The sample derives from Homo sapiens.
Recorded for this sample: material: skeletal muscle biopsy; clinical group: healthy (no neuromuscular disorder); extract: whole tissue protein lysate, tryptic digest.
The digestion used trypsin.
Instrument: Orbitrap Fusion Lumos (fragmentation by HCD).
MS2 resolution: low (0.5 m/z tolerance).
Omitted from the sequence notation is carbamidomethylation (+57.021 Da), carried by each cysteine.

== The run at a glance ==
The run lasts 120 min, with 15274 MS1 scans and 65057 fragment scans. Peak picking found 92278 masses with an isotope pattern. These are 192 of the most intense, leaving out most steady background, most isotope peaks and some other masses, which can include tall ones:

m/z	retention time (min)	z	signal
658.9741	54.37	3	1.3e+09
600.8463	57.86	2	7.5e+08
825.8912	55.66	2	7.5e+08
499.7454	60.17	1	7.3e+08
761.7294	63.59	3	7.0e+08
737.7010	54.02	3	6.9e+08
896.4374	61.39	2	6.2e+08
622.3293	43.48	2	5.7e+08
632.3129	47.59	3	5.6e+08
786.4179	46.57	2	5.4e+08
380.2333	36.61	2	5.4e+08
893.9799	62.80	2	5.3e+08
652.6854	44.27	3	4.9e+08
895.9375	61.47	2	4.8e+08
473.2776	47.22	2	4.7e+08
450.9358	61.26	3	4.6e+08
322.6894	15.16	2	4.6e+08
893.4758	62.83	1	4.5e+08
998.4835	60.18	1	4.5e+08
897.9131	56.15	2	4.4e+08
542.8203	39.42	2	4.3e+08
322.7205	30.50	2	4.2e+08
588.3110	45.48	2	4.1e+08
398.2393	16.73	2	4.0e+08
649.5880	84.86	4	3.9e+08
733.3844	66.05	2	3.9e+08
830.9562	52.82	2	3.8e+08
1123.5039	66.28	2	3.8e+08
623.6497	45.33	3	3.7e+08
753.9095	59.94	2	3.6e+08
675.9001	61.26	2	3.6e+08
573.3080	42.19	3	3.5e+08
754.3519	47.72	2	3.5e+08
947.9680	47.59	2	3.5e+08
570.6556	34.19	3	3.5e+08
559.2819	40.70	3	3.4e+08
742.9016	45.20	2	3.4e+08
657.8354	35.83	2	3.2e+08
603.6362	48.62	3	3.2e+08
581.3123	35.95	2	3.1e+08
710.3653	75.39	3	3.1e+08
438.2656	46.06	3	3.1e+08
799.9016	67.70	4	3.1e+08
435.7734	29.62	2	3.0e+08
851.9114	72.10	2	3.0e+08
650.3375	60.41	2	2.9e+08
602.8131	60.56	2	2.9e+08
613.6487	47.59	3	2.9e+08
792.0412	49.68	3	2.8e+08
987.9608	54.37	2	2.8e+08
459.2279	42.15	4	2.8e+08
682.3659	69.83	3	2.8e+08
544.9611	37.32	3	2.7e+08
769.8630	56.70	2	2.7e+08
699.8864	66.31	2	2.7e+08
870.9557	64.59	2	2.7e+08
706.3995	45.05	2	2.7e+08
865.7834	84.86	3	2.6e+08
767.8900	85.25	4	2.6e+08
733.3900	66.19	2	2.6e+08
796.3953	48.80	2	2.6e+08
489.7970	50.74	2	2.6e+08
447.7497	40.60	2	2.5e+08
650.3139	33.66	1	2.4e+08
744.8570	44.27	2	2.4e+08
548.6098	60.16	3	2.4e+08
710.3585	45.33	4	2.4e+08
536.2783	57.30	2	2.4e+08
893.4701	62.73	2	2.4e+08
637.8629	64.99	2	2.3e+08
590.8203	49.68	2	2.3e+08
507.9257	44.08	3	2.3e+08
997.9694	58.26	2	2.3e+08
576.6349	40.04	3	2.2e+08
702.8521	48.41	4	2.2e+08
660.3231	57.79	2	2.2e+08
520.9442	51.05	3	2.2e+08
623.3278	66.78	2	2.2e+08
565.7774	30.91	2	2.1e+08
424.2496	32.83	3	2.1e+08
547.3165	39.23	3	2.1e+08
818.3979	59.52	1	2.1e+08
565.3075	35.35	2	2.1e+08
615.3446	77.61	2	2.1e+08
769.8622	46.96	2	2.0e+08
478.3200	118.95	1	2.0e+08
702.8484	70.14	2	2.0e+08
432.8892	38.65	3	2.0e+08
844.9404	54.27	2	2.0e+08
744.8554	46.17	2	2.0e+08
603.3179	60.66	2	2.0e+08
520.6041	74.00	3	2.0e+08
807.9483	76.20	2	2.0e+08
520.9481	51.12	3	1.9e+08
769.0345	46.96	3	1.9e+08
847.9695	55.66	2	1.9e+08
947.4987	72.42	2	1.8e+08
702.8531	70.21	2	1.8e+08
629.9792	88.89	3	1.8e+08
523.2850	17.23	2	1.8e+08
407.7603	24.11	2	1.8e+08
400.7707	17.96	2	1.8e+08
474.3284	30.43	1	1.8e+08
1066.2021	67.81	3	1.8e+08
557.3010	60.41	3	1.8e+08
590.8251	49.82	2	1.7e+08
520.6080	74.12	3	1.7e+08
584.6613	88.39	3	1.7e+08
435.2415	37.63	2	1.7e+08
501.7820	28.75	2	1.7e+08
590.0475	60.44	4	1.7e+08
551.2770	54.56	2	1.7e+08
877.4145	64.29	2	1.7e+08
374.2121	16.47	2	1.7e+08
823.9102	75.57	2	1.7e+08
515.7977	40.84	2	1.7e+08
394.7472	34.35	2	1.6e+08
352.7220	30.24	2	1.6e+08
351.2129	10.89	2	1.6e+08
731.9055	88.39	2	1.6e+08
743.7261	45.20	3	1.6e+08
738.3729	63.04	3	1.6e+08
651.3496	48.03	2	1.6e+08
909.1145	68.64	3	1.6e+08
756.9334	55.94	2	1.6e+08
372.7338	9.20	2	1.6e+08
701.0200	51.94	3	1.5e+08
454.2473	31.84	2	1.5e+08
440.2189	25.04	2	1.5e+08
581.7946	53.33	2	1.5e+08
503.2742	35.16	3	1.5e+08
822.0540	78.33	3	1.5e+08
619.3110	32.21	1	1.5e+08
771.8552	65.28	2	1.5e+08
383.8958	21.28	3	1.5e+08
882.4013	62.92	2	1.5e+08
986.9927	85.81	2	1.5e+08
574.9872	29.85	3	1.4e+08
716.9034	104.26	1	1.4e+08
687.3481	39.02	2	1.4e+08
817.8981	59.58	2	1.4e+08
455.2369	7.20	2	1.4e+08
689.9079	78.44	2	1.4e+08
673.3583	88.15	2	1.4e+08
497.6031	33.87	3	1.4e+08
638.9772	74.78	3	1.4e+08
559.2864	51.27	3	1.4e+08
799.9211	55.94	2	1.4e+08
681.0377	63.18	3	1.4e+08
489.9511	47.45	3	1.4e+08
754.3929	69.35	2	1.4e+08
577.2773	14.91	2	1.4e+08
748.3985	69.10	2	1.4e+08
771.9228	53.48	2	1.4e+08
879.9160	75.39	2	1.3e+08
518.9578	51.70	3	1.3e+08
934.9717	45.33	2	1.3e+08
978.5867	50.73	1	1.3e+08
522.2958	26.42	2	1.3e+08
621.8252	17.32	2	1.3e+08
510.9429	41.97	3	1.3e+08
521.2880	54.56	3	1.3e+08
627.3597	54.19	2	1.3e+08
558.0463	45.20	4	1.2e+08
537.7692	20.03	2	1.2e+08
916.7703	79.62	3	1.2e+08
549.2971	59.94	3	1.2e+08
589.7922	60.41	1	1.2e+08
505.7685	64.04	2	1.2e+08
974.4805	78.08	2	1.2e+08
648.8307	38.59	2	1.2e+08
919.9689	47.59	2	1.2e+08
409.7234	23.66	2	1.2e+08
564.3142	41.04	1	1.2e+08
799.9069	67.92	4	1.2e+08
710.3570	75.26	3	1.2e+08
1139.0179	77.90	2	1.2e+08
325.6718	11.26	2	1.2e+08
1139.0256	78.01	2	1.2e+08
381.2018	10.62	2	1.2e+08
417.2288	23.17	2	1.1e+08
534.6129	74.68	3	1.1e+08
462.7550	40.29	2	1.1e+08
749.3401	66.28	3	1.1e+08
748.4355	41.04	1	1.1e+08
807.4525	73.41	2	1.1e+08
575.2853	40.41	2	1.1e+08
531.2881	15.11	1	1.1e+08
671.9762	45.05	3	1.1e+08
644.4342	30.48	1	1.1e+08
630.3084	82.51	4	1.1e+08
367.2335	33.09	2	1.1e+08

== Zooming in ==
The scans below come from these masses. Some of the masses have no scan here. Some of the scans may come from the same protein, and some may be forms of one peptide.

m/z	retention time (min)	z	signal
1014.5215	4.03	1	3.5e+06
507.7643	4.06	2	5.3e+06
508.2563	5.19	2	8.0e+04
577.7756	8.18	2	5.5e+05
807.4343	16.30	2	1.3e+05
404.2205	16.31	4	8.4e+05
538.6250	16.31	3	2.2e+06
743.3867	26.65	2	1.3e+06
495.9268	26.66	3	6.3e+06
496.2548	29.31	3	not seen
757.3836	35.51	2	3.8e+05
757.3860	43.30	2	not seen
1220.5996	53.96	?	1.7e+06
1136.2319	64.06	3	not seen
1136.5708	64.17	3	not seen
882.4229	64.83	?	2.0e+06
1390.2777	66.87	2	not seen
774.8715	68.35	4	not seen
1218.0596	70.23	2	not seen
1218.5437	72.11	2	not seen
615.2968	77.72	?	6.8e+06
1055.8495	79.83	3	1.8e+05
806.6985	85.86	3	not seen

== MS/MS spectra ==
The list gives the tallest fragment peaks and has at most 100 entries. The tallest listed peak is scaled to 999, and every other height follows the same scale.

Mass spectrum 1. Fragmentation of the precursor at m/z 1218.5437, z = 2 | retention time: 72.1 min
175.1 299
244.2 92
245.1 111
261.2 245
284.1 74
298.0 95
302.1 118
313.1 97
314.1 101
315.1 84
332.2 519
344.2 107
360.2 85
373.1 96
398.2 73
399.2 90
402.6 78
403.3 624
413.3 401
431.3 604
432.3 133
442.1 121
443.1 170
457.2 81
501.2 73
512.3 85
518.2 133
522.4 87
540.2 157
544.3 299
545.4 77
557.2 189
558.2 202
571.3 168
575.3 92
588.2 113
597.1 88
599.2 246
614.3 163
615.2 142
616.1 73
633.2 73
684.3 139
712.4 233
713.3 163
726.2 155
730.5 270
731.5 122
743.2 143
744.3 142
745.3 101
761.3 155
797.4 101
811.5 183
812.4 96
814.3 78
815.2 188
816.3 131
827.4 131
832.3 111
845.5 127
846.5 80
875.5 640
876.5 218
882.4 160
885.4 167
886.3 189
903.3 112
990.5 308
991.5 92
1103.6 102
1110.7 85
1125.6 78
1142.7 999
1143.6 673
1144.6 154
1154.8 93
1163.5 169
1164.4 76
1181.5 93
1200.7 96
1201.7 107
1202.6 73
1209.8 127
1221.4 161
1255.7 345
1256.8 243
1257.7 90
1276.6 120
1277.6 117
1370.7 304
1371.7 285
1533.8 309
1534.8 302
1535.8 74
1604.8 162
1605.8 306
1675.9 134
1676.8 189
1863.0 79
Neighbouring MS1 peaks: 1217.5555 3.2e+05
Interpretation: QSDEN(deam)GEAAYDLPAEDWIVANK
Chance of being right: 98%
Explained peaks:
244.2	y2-NH3
261.2	y2
313.1	b3-H2O
314.1	b3-NH3
332.2	y3
413.3	y4-H2O
431.3	y4
432.3	y4 M+1
442.1	b4-H2O
443.1	b4-NH3
544.3	y5
545.4	y5 M+1
557.2	b5-H2O
558.2	b5-NH3
575.3	b5
614.3	b6-H2O
712.4	y6-H2O
730.5	y6
731.5	y6 M+1
743.2	b7-H2O
761.3	b7
814.3	b8-H2O
815.2	b8-NH3
832.3	b8
845.5	y7
846.5	y7 M+1
885.4	b9-H2O
886.3	b9-NH3
903.3	b9
1125.6	y10-NH3
1142.7	y10
1143.6	y10 M+1
1154.8	y21²⁺
1163.5	b11-H2O
1181.5	b11
1209.8	prec-H2O²⁺
1255.7	y11
1256.8	y11 M+1
1276.6	b12-H2O
1277.6	b12-H2O M+1
1370.7	y12
1371.7	y12 M+1
1533.8	y13
1534.8	y13 M+1
1604.8	y14
1675.9	y15

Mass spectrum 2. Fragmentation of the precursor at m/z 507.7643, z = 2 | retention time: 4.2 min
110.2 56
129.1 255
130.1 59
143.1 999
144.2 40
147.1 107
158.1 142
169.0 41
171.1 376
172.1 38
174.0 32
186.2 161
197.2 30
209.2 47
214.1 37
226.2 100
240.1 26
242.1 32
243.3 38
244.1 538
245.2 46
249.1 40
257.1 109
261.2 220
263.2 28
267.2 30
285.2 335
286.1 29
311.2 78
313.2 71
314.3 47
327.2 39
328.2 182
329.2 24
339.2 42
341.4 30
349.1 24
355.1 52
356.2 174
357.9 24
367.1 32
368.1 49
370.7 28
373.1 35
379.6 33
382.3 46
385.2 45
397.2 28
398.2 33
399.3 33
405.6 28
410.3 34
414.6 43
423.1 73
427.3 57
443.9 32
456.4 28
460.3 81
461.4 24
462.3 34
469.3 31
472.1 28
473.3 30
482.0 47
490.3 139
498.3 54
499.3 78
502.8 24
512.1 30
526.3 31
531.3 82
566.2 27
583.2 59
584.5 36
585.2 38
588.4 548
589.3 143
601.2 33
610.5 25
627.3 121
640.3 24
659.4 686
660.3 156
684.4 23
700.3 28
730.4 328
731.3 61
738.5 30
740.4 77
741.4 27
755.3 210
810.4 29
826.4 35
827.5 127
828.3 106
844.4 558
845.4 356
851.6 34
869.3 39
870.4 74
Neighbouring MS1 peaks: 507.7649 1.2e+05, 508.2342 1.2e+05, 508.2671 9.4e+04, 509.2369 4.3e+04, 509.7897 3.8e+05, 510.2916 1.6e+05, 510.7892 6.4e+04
Interpretation: AVNAAGASEPK
Chance of being right: 99%
Explained peaks:
129.1	y1-H2O
143.1	a2
147.1	y1
171.1	b2
226.2	y2-H2O
244.1	y2
257.1	a3
267.2	b3-H2O
285.2	b3
328.2	a4
339.2	b4-NH3
356.2	b4
373.1	y3
410.3	b5-NH3
427.3	b5
460.3	y4
461.4	y4 M+1
531.3	y5
588.4	y6
589.3	y6 M+1
659.4	y7
660.3	y7 M+1
730.4	y8
731.3	y8 M+1
826.4	y9-H2O
827.5	y9-NH3
844.4	y9
845.4	y9 M+1

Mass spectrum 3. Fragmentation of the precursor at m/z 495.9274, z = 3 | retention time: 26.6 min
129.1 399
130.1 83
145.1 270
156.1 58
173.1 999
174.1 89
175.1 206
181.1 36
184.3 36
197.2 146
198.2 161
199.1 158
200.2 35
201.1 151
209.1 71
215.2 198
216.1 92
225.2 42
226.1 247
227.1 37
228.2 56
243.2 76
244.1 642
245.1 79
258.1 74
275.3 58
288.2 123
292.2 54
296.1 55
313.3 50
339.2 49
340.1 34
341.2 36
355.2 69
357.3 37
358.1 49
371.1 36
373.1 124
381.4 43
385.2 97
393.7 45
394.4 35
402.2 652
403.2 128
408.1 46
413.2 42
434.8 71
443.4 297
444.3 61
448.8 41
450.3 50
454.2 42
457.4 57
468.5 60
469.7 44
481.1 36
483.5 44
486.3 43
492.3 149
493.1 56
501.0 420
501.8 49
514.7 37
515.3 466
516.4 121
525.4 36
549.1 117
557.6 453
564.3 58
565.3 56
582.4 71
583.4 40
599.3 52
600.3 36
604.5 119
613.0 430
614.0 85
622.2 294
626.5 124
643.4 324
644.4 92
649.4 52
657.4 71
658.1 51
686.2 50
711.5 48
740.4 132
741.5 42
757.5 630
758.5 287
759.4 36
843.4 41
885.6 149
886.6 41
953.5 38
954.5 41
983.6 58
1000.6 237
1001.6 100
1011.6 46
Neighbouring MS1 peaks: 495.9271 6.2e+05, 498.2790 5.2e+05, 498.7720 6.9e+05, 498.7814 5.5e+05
Interpretation: DGAEIDKNQINIR
Chance of being right: 99%
Explained peaks:
145.1	a2
173.1	b2
175.1	y1
226.1	b3-H2O
244.1	b3
288.2	y2
355.2	b4-H2O
373.1	b4
385.2	y3-NH3
402.2	y3
403.2	y3 M+1
443.4	y7²⁺
501.0	y8²⁺
515.3	y4
516.4	y4 M+1
557.6	y9²⁺
613.0	y10-H2O²⁺
622.2	y10²⁺
626.5	y5-NH3
643.4	y5
644.4	y5 M+1
657.4	y11²⁺
740.4	y6-NH3
741.5	y6-NH3 M+1
757.5	y6
758.5	y6 M+1
843.4	b8
885.6	y7
886.6	y7 M+1
953.5	b9-H2O
1000.6	y8
1001.6	y8 M+1

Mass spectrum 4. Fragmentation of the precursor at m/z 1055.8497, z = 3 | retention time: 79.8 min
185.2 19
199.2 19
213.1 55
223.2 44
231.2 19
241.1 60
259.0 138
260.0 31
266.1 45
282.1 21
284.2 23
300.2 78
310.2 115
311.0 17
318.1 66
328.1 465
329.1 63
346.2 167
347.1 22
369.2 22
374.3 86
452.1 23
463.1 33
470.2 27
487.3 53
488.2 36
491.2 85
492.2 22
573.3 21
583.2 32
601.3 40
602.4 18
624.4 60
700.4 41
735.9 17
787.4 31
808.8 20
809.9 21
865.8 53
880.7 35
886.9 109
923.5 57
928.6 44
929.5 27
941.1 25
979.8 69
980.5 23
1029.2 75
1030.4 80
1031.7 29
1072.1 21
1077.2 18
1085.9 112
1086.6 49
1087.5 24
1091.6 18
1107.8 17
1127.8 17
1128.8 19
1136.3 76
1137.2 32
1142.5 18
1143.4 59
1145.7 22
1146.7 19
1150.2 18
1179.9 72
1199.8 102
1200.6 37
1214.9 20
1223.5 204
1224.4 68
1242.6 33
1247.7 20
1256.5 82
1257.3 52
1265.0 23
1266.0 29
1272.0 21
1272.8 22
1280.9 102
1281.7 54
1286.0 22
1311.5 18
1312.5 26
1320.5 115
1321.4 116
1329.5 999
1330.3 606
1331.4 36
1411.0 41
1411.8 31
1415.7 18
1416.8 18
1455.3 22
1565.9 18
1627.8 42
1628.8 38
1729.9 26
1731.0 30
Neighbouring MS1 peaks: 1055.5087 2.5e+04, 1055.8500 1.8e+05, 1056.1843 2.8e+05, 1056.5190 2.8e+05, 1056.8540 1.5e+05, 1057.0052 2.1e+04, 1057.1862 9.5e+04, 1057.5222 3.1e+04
Interpretation: (fo)-TESYPDSSTLVIDIAERDDSGVYHINLK
Chance of being right: 90%
Explained peaks:
241.1	b2-H2O
259.0	b2
318.1	a3
328.1	b3-H2O
346.2	b3
374.3	y3
487.3	y4
491.2	b4-H2O
492.2	b4-H2O M+1
624.4	y5
787.4	y6
979.8	y17²⁺
1029.2	y18²⁺
1085.9	y19²⁺
1136.3	y20²⁺
1145.7	y10
1146.7	y10 M+1
1179.9	y21²⁺
1223.5	y22²⁺
1242.6	y11-H2O
1280.9	y23²⁺
1320.5	y24-H2O²⁺ or y24-NH3²⁺
1321.4	b12
1329.5	y24²⁺
1729.9	y15
1731.0	y15 M+1

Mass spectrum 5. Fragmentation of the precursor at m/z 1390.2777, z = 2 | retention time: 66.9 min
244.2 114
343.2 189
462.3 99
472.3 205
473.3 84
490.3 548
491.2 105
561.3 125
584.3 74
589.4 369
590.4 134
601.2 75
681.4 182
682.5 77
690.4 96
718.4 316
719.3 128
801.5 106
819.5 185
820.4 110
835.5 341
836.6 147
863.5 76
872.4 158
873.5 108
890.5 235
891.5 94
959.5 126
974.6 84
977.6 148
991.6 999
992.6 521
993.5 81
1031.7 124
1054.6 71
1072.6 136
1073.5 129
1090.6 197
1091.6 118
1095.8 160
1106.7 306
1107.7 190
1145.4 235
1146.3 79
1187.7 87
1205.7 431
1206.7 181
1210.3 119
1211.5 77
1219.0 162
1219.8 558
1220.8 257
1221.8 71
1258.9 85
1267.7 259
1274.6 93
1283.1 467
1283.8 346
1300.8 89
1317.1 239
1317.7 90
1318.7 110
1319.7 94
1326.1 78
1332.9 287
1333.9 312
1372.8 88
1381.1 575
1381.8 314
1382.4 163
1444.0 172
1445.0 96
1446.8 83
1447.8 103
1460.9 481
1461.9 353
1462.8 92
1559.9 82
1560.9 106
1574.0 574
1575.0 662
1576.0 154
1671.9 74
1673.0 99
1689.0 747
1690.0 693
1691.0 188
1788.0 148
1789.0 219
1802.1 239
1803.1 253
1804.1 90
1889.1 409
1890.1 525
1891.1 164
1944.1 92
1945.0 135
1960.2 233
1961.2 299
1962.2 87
Interpretation: VDKFVETASIDIQIIDRPGPPQIVK with an M+1 precursor
Chance of being right: 80%
Competing matches: VDKFVETASIDIQ(deam)IIDRPGPPQIVK [15%]
Explained peaks for the leading candidate:
343.2	b3
462.3	a4
472.3	b4-H2O
490.3	b4
491.2	b4 M+1
561.3	a5
584.3	y5
589.4	b5
590.4	b5 M+1
681.4	y6
682.5	y6 M+1
690.4	a6
718.4	b6
719.3	b6 M+1
801.5	b7-H2O
819.5	b7
820.4	b7 M+1
835.5	y8
836.6	y8 M+1
872.4	b8-H2O
890.5	b8
891.5	b8 M+1
959.5	b9-H2O
974.6	y9-NH3
977.6	b9
991.6	y9
992.6	y9 M+1
1072.6	b10-H2O
1090.6	b10
1091.6	b10 M+1
1095.8	y20²⁺
1106.7	y10
1107.7	y10 M+1
1145.4	y21²⁺
1205.7	b11
1206.7	b11 M+1
1219.0	y22²⁺
1219.8	y11
1220.8	y11 M+1
1283.1	y23²⁺
1300.8	b12-H2O
1318.7	b12
1319.7	b12 M+1
1332.9	y12
1381.1	prec-H2O²⁺
1381.8	prec-NH3²⁺
1446.8	b13
1460.9	y13
1461.9	y13 M+1
1559.9	b14
1574.0	y14
1575.0	y14 M+1
1671.9	y15-NH3
1673.0	b15
1689.0	y15
1690.0	y15 M+1
1788.0	b16
1802.1	y16
1803.1	y16 M+1
1889.1	y17
1890.1	y17 M+1
1944.1	b17
1945.0	b17 M+1
1960.2	y18
1961.2	y18 M+1

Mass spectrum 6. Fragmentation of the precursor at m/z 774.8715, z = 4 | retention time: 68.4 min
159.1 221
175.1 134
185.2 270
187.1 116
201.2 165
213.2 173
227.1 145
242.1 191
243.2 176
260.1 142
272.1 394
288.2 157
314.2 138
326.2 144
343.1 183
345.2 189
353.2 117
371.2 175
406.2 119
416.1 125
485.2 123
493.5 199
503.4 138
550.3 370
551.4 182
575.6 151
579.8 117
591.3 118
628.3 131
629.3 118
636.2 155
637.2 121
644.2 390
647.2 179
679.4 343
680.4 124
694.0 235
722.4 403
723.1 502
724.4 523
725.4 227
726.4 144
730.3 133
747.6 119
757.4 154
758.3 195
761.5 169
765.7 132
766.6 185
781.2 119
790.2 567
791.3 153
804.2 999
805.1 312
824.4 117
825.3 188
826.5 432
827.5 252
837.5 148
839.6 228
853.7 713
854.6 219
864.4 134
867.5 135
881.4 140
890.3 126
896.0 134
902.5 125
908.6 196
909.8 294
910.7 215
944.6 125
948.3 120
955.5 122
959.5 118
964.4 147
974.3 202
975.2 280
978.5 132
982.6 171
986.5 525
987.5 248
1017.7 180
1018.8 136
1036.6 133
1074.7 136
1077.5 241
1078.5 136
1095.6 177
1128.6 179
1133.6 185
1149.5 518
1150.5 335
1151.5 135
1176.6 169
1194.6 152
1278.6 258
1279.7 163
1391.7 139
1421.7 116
Interpretation: WRPPDHIGAAGLDGYVLEYCFEGSTSAK
Chance of being right: 99%
Explained peaks:
201.2	y2-NH3
288.2	y3-NH3
326.2	b2-NH3
406.2	y4
550.3	y6
679.4	y7
680.4	y7 M+1
694.0	b13²⁺
722.4	b14²⁺
804.2	b15²⁺
826.5	y8
853.7	b16²⁺
902.5	b7
959.5	b8
986.5	y9
987.5	y9 M+1
1149.5	y10
1150.5	y10 M+1
1278.6	y11
1279.7	y11 M+1
1391.7	y12

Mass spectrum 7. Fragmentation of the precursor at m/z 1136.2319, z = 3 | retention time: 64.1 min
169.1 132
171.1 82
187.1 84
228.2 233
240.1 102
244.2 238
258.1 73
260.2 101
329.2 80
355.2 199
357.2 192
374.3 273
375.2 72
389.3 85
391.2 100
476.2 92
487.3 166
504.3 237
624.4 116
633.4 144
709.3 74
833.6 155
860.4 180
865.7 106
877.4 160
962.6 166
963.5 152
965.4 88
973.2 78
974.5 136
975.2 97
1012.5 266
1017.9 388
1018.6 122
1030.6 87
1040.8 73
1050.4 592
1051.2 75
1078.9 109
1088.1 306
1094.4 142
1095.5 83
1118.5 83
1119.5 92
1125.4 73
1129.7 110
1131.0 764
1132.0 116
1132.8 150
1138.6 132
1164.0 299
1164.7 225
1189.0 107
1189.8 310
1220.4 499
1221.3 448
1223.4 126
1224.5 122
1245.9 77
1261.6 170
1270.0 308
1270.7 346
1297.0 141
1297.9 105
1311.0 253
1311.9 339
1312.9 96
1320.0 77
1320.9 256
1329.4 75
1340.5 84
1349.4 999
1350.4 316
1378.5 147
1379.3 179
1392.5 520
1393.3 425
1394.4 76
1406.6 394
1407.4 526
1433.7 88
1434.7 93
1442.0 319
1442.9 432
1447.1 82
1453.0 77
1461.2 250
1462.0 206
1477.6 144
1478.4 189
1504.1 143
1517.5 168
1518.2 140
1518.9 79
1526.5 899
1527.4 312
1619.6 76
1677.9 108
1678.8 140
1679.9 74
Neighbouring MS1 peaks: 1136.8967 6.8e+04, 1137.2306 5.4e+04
Against scan 4, this peptide measures about 241.15 Da heavier. Shared peaks include that scan's y3, y4, y5, y22²⁺ and y24²⁺.
Interpretation: IRTESYPDSSTLVIDIAERDDSGVYHINLK
Chance of being right: 90%
Explained peaks:
244.2	y4²⁺
260.2	y2
357.2	y3-NH3
374.3	y3
375.2	y3 M+1
487.3	y4
624.4	y5
709.3	y12²⁺
865.7	y15²⁺
962.6	b8
974.5	b26³⁺
1030.6	y9
1118.5	b10-H2O
1119.5	b10-NH3
1189.0	b21²⁺
1223.4	y22²⁺
1261.6	b23²⁺
1311.0	b24²⁺
1320.0	y24-H2O²⁺
1329.4	y24²⁺
1392.5	b25²⁺
1517.5	b27²⁺
1518.9	y27²⁺
1677.9	b15
1678.8	b15 M+1

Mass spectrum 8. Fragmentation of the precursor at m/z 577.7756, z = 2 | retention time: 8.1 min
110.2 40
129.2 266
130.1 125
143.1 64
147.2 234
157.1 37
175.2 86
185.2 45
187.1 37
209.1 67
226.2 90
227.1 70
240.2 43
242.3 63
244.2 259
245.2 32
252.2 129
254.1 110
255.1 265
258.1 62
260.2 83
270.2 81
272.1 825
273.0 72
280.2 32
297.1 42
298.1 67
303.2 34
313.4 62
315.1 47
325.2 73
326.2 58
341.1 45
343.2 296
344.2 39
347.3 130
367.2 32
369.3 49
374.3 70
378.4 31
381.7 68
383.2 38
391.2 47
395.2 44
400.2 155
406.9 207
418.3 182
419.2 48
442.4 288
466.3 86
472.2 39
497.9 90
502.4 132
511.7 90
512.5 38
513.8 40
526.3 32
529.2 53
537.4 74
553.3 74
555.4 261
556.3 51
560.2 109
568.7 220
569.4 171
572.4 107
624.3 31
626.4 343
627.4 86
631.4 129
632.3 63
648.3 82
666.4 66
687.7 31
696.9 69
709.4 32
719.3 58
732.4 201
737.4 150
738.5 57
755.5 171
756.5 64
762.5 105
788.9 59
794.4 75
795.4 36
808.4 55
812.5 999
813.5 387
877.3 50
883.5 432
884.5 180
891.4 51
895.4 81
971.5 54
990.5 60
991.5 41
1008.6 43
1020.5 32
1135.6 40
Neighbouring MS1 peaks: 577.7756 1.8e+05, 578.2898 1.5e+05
Interpretation: (fo)-NEAGEAHASIK
Chance of being right: 75%
Explained peaks:
110.2	imm H
129.2	y1-H2O
143.1	b1
147.2	y1
242.3	y2-H2O
244.2	a2
254.1	b2-H2O
255.1	b2-NH3
260.2	y2
272.1	b2
315.1	a3
325.2	b3-H2O
343.2	b3
347.3	y3
383.2	b4-NH3
400.2	b4
406.9	y8²⁺
418.3	y4
419.2	y4 M+1
442.4	y9²⁺
497.9	y10-H2O²⁺
529.2	b5
537.4	y5-H2O
555.4	y5
556.3	y5 M+1
568.7	prec-H2O²⁺
626.4	y6
627.4	y6 M+1
709.4	a7
719.3	b7-H2O
737.4	b7
755.5	y7
756.5	y7 M+1
794.4	y8-H2O
808.4	b8
812.5	y8
813.5	y8 M+1
877.3	b9-H2O
883.5	y9
884.5	y9 M+1
895.4	b9
990.5	b10-H2O
1008.6	b10

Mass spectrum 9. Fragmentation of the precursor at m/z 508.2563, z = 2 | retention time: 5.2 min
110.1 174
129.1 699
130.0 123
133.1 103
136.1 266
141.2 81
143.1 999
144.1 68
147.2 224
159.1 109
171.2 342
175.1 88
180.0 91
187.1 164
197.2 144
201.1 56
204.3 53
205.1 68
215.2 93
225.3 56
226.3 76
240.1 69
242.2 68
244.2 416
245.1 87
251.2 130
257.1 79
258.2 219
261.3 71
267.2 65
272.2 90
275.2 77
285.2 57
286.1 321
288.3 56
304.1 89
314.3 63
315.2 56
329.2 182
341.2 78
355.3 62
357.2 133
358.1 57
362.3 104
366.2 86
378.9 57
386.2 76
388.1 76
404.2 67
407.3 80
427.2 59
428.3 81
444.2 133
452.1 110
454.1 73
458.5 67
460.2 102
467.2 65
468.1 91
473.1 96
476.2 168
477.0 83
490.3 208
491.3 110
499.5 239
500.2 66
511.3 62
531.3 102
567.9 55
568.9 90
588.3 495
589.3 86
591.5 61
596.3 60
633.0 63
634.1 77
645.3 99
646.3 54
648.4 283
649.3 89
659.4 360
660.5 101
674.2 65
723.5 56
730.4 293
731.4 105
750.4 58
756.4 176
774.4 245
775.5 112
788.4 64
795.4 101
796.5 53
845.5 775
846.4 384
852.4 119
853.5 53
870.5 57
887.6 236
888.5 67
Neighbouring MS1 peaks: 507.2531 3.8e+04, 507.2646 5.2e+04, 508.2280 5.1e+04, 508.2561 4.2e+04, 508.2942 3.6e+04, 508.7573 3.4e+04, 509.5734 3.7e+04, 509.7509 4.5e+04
Relative to scan 2, this peptide measures about 0.98 Da heavier. Recurring here: that scan's b2, y1, y2, y4, y5, y6, y7 and y8.
Interpretation: AVN(deam)AAGASEPK
Chance of being right: 98%
Explained peaks:
129.1	y1-H2O
143.1	a2
147.2	y1
171.2	b2
226.3	y2-H2O
244.2	y2
258.2	a3
286.1	b3
329.2	a4
355.3	y3-H2O
357.2	b4
428.3	b5
460.2	y4
467.2	b6-H2O
499.5	prec-H2O²⁺
531.3	y5
588.3	y6
589.3	y6 M+1
659.4	y7
660.5	y7 M+1
730.4	y8
731.4	y8 M+1
845.5	y9
846.4	y9 M+1
852.4	b10-NH3
853.5	b10-NH3 M+1

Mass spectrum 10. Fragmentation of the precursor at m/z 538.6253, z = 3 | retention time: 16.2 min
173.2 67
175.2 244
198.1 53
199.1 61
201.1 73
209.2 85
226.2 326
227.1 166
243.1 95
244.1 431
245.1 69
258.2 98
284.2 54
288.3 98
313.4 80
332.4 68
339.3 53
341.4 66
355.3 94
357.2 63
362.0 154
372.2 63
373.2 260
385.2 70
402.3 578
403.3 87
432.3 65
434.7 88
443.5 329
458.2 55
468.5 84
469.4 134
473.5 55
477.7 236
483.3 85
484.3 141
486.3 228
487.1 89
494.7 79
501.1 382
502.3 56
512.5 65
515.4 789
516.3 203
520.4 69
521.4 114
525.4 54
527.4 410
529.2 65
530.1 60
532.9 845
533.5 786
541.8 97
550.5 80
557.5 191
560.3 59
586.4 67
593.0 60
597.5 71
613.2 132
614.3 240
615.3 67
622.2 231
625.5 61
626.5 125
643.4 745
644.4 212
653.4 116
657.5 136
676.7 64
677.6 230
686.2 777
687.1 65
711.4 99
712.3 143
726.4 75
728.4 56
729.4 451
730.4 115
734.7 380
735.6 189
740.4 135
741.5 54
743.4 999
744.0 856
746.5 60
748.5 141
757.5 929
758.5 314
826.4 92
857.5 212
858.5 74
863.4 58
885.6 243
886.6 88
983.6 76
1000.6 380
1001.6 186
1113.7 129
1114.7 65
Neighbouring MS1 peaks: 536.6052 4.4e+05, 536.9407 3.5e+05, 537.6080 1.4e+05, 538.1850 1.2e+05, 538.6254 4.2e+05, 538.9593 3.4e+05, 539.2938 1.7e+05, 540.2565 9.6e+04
Relative to scan 3, the neutral mass is about 128.09 Da heavier. Recurring here: that scan's y5, y6, y7, y7²⁺, y8, y9²⁺, y10²⁺ and y11²⁺. Shifted by that mass: that scan's b3 to 372.2 (b4 here).
Interpretation: KDGAEIDKNQINIR
Chance of being right: 99%
Explained peaks:
175.2	y1
226.2	b2-H2O
244.1	b2
284.2	b3-NH3
288.3	y2
355.3	b4-NH3
372.2	b4
385.2	y3-NH3
402.3	y3
403.3	y3 M+1
443.5	y7²⁺
483.3	b5-H2O
486.3	b9²⁺
501.1	y8²⁺ or b5
515.4	y4
516.3	y4 M+1
532.9	prec-H2O³⁺
550.5	b10²⁺
557.5	y9²⁺
586.4	a6
614.3	b6
615.3	b6 M+1
622.2	y10²⁺
643.4	y5
644.4	y5 M+1
657.5	y11²⁺
686.2	y12²⁺
711.4	b7-H2O or b13-H2O²⁺
729.4	b7
730.4	b7 M+1
740.4	y6-NH3
741.5	y6-NH3 M+1
743.4	y13²⁺
757.5	y6
758.5	y6 M+1
857.5	b8
858.5	b8 M+1
885.6	y7
886.6	y7 M+1
983.6	y8-NH3
1000.6	y8
1001.6	y8 M+1
1113.7	y9
1114.7	y9 M+1

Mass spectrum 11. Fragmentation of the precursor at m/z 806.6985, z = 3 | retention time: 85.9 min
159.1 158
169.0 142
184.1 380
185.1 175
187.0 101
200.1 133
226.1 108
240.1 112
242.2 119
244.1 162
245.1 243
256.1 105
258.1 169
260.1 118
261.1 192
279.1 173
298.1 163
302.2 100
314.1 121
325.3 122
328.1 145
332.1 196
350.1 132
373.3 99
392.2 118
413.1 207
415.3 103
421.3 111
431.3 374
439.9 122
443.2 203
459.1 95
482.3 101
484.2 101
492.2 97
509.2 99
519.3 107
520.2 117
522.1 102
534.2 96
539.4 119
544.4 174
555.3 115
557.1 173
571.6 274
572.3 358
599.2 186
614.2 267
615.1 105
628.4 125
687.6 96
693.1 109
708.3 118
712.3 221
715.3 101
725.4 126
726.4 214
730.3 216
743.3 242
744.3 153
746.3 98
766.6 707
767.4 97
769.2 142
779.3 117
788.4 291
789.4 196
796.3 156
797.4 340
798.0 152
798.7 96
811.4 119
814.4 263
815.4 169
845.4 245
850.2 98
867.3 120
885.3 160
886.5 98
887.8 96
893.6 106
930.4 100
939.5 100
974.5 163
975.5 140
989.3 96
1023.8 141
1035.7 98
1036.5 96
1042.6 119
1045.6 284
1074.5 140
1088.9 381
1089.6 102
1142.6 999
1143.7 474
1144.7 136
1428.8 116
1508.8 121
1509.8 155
Against scan 1, the neutral mass is about 18.00 Da lighter. Shared peaks include scan 1's y2, y3, y4, y5, y6, y7 and y10. Moved by the same mass: scan 1's b5 to 557.1, b7 to 743.3, b8 to 814.4, b9 to 885.3.
Interpretation: (pyro)-QSDENGEAAYDLPAEDWIVANK
Chance of being right: 99%
Explained peaks:
159.1	imm W
261.1	y2
314.1	b3
332.1	y3
431.3	y4
443.2	b4
544.4	y5
557.1	b5
614.2	b6
615.1	b6 M+1
628.4	y11²⁺
687.6	b13²⁺
730.3	y6
743.3	b7
796.3	b8-H2O
797.4	b8-NH3
814.4	b8
815.4	b8 M+1
845.4	y7
867.3	b9-H2O
885.3	b9
886.5	b9 M+1
974.5	y8
1045.6	y9
1142.6	y10
1143.7	y10 M+1

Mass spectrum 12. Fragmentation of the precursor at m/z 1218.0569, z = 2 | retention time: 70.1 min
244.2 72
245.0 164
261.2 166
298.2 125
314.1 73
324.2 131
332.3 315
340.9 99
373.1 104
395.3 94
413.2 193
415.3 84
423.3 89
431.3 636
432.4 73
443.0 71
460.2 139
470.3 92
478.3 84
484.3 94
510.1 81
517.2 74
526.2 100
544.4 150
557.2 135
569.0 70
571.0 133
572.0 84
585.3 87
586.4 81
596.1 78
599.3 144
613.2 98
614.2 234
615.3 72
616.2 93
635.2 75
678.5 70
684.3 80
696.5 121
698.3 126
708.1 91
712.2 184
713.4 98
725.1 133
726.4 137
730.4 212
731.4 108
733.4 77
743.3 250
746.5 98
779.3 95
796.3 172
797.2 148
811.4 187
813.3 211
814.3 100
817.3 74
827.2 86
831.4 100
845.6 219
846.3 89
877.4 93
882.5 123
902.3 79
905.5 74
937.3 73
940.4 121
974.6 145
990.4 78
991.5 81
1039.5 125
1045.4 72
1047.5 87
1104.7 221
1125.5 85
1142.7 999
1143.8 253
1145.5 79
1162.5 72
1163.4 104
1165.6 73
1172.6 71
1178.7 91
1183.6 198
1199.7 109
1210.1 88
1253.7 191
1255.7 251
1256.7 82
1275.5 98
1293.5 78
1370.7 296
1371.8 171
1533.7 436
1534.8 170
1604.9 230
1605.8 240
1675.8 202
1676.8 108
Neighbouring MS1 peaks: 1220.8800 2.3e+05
Against scan 1, this peptide measures about 0.97 Da lighter. The peaks in common include that scan's y6, y7, y10, y11, y12, y13, y14 and y15.
Interpretation: QSDENGEAAYDLPAEDWIVANK
Chance of being right: 99%
Explained peaks:
244.2	y2-NH3
261.2	y2
314.1	b3-NH3
332.3	y3
413.2	y4-H2O
431.3	y4
443.0	b4-NH3
460.2	b4
544.4	y5
557.2	b5-NH3
613.2	b6-H2O
614.2	b6-NH3
615.3	b6-NH3 M+1
730.4	y6
731.4	y6 M+1
743.3	b7-NH3
813.3	b8-H2O
831.4	b8
845.6	y7
902.3	b9
974.6	y8
1045.4	y9
1047.5	b10-H2O
1125.5	y10-NH3
1142.7	y10
1143.8	y10 M+1
1162.5	b11-H2O
1163.4	b11-NH3
1255.7	y11
1256.7	y11 M+1
1275.5	b12-H2O
1293.5	b12
1370.7	y12
1371.8	y12 M+1
1533.7	y13
1534.8	y13 M+1
1604.9	y14
1605.8	y14 M+1
1675.8	y15
1676.8	y15 M+1

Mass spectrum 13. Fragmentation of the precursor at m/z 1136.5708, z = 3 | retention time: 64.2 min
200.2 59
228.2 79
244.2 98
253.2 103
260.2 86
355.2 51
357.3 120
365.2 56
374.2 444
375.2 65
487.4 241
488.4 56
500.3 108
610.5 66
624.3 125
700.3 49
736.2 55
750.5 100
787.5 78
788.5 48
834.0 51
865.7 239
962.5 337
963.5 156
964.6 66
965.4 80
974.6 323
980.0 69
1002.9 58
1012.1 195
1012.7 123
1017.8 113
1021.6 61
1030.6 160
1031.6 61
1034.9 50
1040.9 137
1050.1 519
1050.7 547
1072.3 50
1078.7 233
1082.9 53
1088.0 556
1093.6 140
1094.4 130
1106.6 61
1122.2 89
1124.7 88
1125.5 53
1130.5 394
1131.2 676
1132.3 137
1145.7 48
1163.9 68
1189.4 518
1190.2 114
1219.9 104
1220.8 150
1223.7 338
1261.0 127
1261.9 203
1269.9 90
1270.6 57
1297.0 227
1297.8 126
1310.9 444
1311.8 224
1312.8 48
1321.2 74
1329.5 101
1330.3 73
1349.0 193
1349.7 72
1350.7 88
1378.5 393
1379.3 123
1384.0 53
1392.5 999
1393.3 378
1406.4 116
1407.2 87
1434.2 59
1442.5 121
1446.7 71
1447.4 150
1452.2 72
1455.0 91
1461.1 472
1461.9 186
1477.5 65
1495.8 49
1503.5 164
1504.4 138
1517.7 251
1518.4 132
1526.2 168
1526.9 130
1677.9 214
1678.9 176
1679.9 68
Interpretation: unknown

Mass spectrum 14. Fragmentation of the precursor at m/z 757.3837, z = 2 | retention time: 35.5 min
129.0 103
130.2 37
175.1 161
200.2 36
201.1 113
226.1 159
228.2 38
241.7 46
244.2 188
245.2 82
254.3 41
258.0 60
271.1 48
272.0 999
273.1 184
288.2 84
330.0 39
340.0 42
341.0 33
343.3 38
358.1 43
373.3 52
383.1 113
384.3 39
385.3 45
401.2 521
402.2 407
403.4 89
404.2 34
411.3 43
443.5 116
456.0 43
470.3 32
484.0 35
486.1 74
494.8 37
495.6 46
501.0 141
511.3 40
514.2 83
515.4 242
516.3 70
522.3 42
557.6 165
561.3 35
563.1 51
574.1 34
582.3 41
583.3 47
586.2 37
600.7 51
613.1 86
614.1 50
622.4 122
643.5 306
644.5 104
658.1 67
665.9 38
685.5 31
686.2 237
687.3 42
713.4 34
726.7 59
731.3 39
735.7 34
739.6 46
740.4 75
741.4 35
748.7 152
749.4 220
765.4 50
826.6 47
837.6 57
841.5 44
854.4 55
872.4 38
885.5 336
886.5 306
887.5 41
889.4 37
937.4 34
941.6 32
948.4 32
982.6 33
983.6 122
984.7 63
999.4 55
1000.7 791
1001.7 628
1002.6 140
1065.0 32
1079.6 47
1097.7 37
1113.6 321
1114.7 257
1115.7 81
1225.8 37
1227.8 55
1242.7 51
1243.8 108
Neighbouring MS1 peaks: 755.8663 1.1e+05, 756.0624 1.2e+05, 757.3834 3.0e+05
Against scan 3, the neutral mass is about 27.99 Da heavier. Shared peaks include that scan's y2, y4, y5, y7, y7²⁺, y8, y8²⁺ and y9²⁺. Moved by the same mass: scan 3's b2 to 201.1, b3 to 272.0, b4 to 401.2.
Interpretation: (fo)-DGAEIDKNQINIR
Chance of being right: 90%
Explained peaks:
175.1	y1
201.1	b2
244.2	a3
272.0	b3
288.2	y2
383.1	b4-H2O
401.2	b4
443.5	y7²⁺
501.0	y8²⁺
514.2	b5
515.4	y4
516.3	y4 M+1
557.6	y9²⁺
613.1	y10-H2O²⁺
643.5	y5
644.5	y5 M+1
686.2	y12²⁺
748.7	prec-H2O²⁺
854.4	b8-NH3
885.5	y7
982.6	y8-H2O
983.6	y8-NH3
984.7	y8-NH3 M+1
999.4	b9
1000.7	y8
1001.7	y8 M+1
1113.6	y9
1114.7	y9 M+1
1242.7	y10

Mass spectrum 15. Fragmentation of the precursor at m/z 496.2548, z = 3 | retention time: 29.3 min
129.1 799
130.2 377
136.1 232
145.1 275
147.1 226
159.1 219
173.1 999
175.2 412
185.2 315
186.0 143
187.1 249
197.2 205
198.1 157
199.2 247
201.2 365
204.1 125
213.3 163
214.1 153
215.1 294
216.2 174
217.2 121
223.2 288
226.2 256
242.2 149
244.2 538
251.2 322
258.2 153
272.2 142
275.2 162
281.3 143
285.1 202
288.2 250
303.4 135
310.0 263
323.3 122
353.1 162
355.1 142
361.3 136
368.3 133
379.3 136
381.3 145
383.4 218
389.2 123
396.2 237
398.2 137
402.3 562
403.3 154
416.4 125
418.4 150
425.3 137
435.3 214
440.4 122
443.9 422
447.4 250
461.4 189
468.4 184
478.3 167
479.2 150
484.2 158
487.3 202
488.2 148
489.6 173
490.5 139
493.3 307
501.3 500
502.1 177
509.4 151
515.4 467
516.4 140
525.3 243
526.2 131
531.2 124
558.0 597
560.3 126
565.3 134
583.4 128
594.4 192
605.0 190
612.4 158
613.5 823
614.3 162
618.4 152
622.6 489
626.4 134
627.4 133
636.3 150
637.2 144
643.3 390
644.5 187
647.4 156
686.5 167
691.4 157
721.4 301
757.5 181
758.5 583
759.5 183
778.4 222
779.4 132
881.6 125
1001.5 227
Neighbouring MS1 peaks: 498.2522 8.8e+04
Against scan 3, the neutral mass is about 0.98 Da heavier. Recurring here: that scan's y1, y2, y3, y4, y5, y8²⁺, y9²⁺ and y10²⁺.
Interpretation: DGAEIDKN(deam)QINIR
Chance of being right: 70%
Competing matches: DGAEIDKNQ(deam)INIR [30%]
Explained peaks for the leading candidate:
145.1	a2
173.1	b2
175.2	y1
244.2	b3
288.2	y2
355.1	b4-H2O
402.3	y3
403.3	y3 M+1
443.9	y7²⁺
501.3	y8²⁺
515.4	y4
516.4	y4 M+1
558.0	y9²⁺
622.6	y10²⁺
626.4	y5-NH3
643.3	y5
644.5	y5 M+1
686.5	y12²⁺
758.5	y6
759.5	y6 M+1
1001.5	y8

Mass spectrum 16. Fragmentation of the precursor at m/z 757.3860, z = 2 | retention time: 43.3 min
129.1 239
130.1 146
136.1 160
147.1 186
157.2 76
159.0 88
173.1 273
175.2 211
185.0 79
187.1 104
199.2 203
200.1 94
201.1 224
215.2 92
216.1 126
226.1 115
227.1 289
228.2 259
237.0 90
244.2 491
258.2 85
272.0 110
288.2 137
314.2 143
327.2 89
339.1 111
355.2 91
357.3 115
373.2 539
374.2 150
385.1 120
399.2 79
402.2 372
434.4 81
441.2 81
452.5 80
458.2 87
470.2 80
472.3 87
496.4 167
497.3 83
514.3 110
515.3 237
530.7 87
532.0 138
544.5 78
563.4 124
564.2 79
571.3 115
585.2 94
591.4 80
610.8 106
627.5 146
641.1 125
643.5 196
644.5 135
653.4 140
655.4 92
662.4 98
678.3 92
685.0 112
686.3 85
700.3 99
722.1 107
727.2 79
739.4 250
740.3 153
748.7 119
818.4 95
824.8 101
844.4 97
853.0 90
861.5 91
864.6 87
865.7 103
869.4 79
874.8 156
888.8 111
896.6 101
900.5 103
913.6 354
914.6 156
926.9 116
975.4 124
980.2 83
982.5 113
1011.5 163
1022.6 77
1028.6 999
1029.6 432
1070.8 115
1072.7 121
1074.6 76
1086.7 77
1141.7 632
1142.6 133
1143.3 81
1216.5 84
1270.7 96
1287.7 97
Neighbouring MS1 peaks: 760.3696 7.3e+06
The same precursor as scan 14, but 8 min later. A modification may sit on another residue here, which would move the fragments between the two sites. Recurring here: that scan's y1, y2, y4 and y5.
Interpretation: DGAEIDK(fo)NQINIR
Chance of being right: 90%
Explained peaks:
157.2	y1-H2O
173.1	b2
175.2	y1
216.1	a3
226.1	b3-H2O
244.2	b3
288.2	y2
355.2	b4-H2O
373.2	b4
374.2	b4 M+1
402.2	y3
458.2	a5
515.3	y4
571.3	y9²⁺
643.5	y5
739.4	b7-H2O
748.7	prec-H2O²⁺
913.6	y7
914.6	y7 M+1
1011.5	y8-NH3
1028.6	y8
1029.6	y8 M+1
1141.7	y9
1142.6	y9 M+1
1270.7	y10

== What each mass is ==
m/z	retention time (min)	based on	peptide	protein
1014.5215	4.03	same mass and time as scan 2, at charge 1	AVNAAGASEPK	MYBPC1
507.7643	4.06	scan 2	AVNAAGASEPK	MYBPC1
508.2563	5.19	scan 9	AVN(deam)AAGASEPK	MYBPC1
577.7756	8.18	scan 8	(fo)-NEAGEAHASIK (uncertain)	MYBPC1, if the peptide is right
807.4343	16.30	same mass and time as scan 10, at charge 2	KDGAEIDKNQINIR	MYBPC1
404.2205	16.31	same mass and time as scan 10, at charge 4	KDGAEIDKNQINIR	MYBPC1
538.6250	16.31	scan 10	KDGAEIDKNQINIR	MYBPC1
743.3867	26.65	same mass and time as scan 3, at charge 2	DGAEIDKNQINIR	MYBPC1
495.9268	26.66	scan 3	DGAEIDKNQINIR	MYBPC1
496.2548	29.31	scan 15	DGAEIDKN(deam)QINIR (site uncertain)	MYBPC1
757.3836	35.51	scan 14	(fo)-DGAEIDKNQINIR	MYBPC1
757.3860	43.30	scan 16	DGAEIDK(fo)NQINIR	MYBPC1
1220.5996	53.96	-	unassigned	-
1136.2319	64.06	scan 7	IRTESYPDSSTLVIDIAERDDSGVYHINLK	MYBPC1
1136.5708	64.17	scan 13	unassigned	-
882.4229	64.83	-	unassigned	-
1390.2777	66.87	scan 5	VDKFVETASIDIQIIDRPGPPQIVK with an M+1 precursor (uncertain)	MYBPC1
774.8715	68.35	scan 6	WRPPDHIGAAGLDGYVLEYCFEGSTSAK	MYBPC1
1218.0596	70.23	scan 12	QSDENGEAAYDLPAEDWIVANK	MYBPC1
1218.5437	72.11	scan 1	QSDEN(deam)GEAAYDLPAEDWIVANK	MYBPC1
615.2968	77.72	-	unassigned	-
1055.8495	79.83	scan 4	(fo)-TESYPDSSTLVIDIAERDDSGVYHINLK	MYBPC1
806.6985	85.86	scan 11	(pyro)-QSDENGEAAYDLPAEDWIVANK	MYBPC1

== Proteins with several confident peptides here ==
- Scans 1, 2, 3, 4, 5, 6, 7, 9, 10, 11, 12, 14, 15 and 16: 8 peptides of Myosin-binding protein C, slow-type (MYBPC1, Q00872). These scans cover residues 573-602, 738-787, 812-822, 875-888 and 915-939 of its 1141 residues. Scan 8 may belong here too.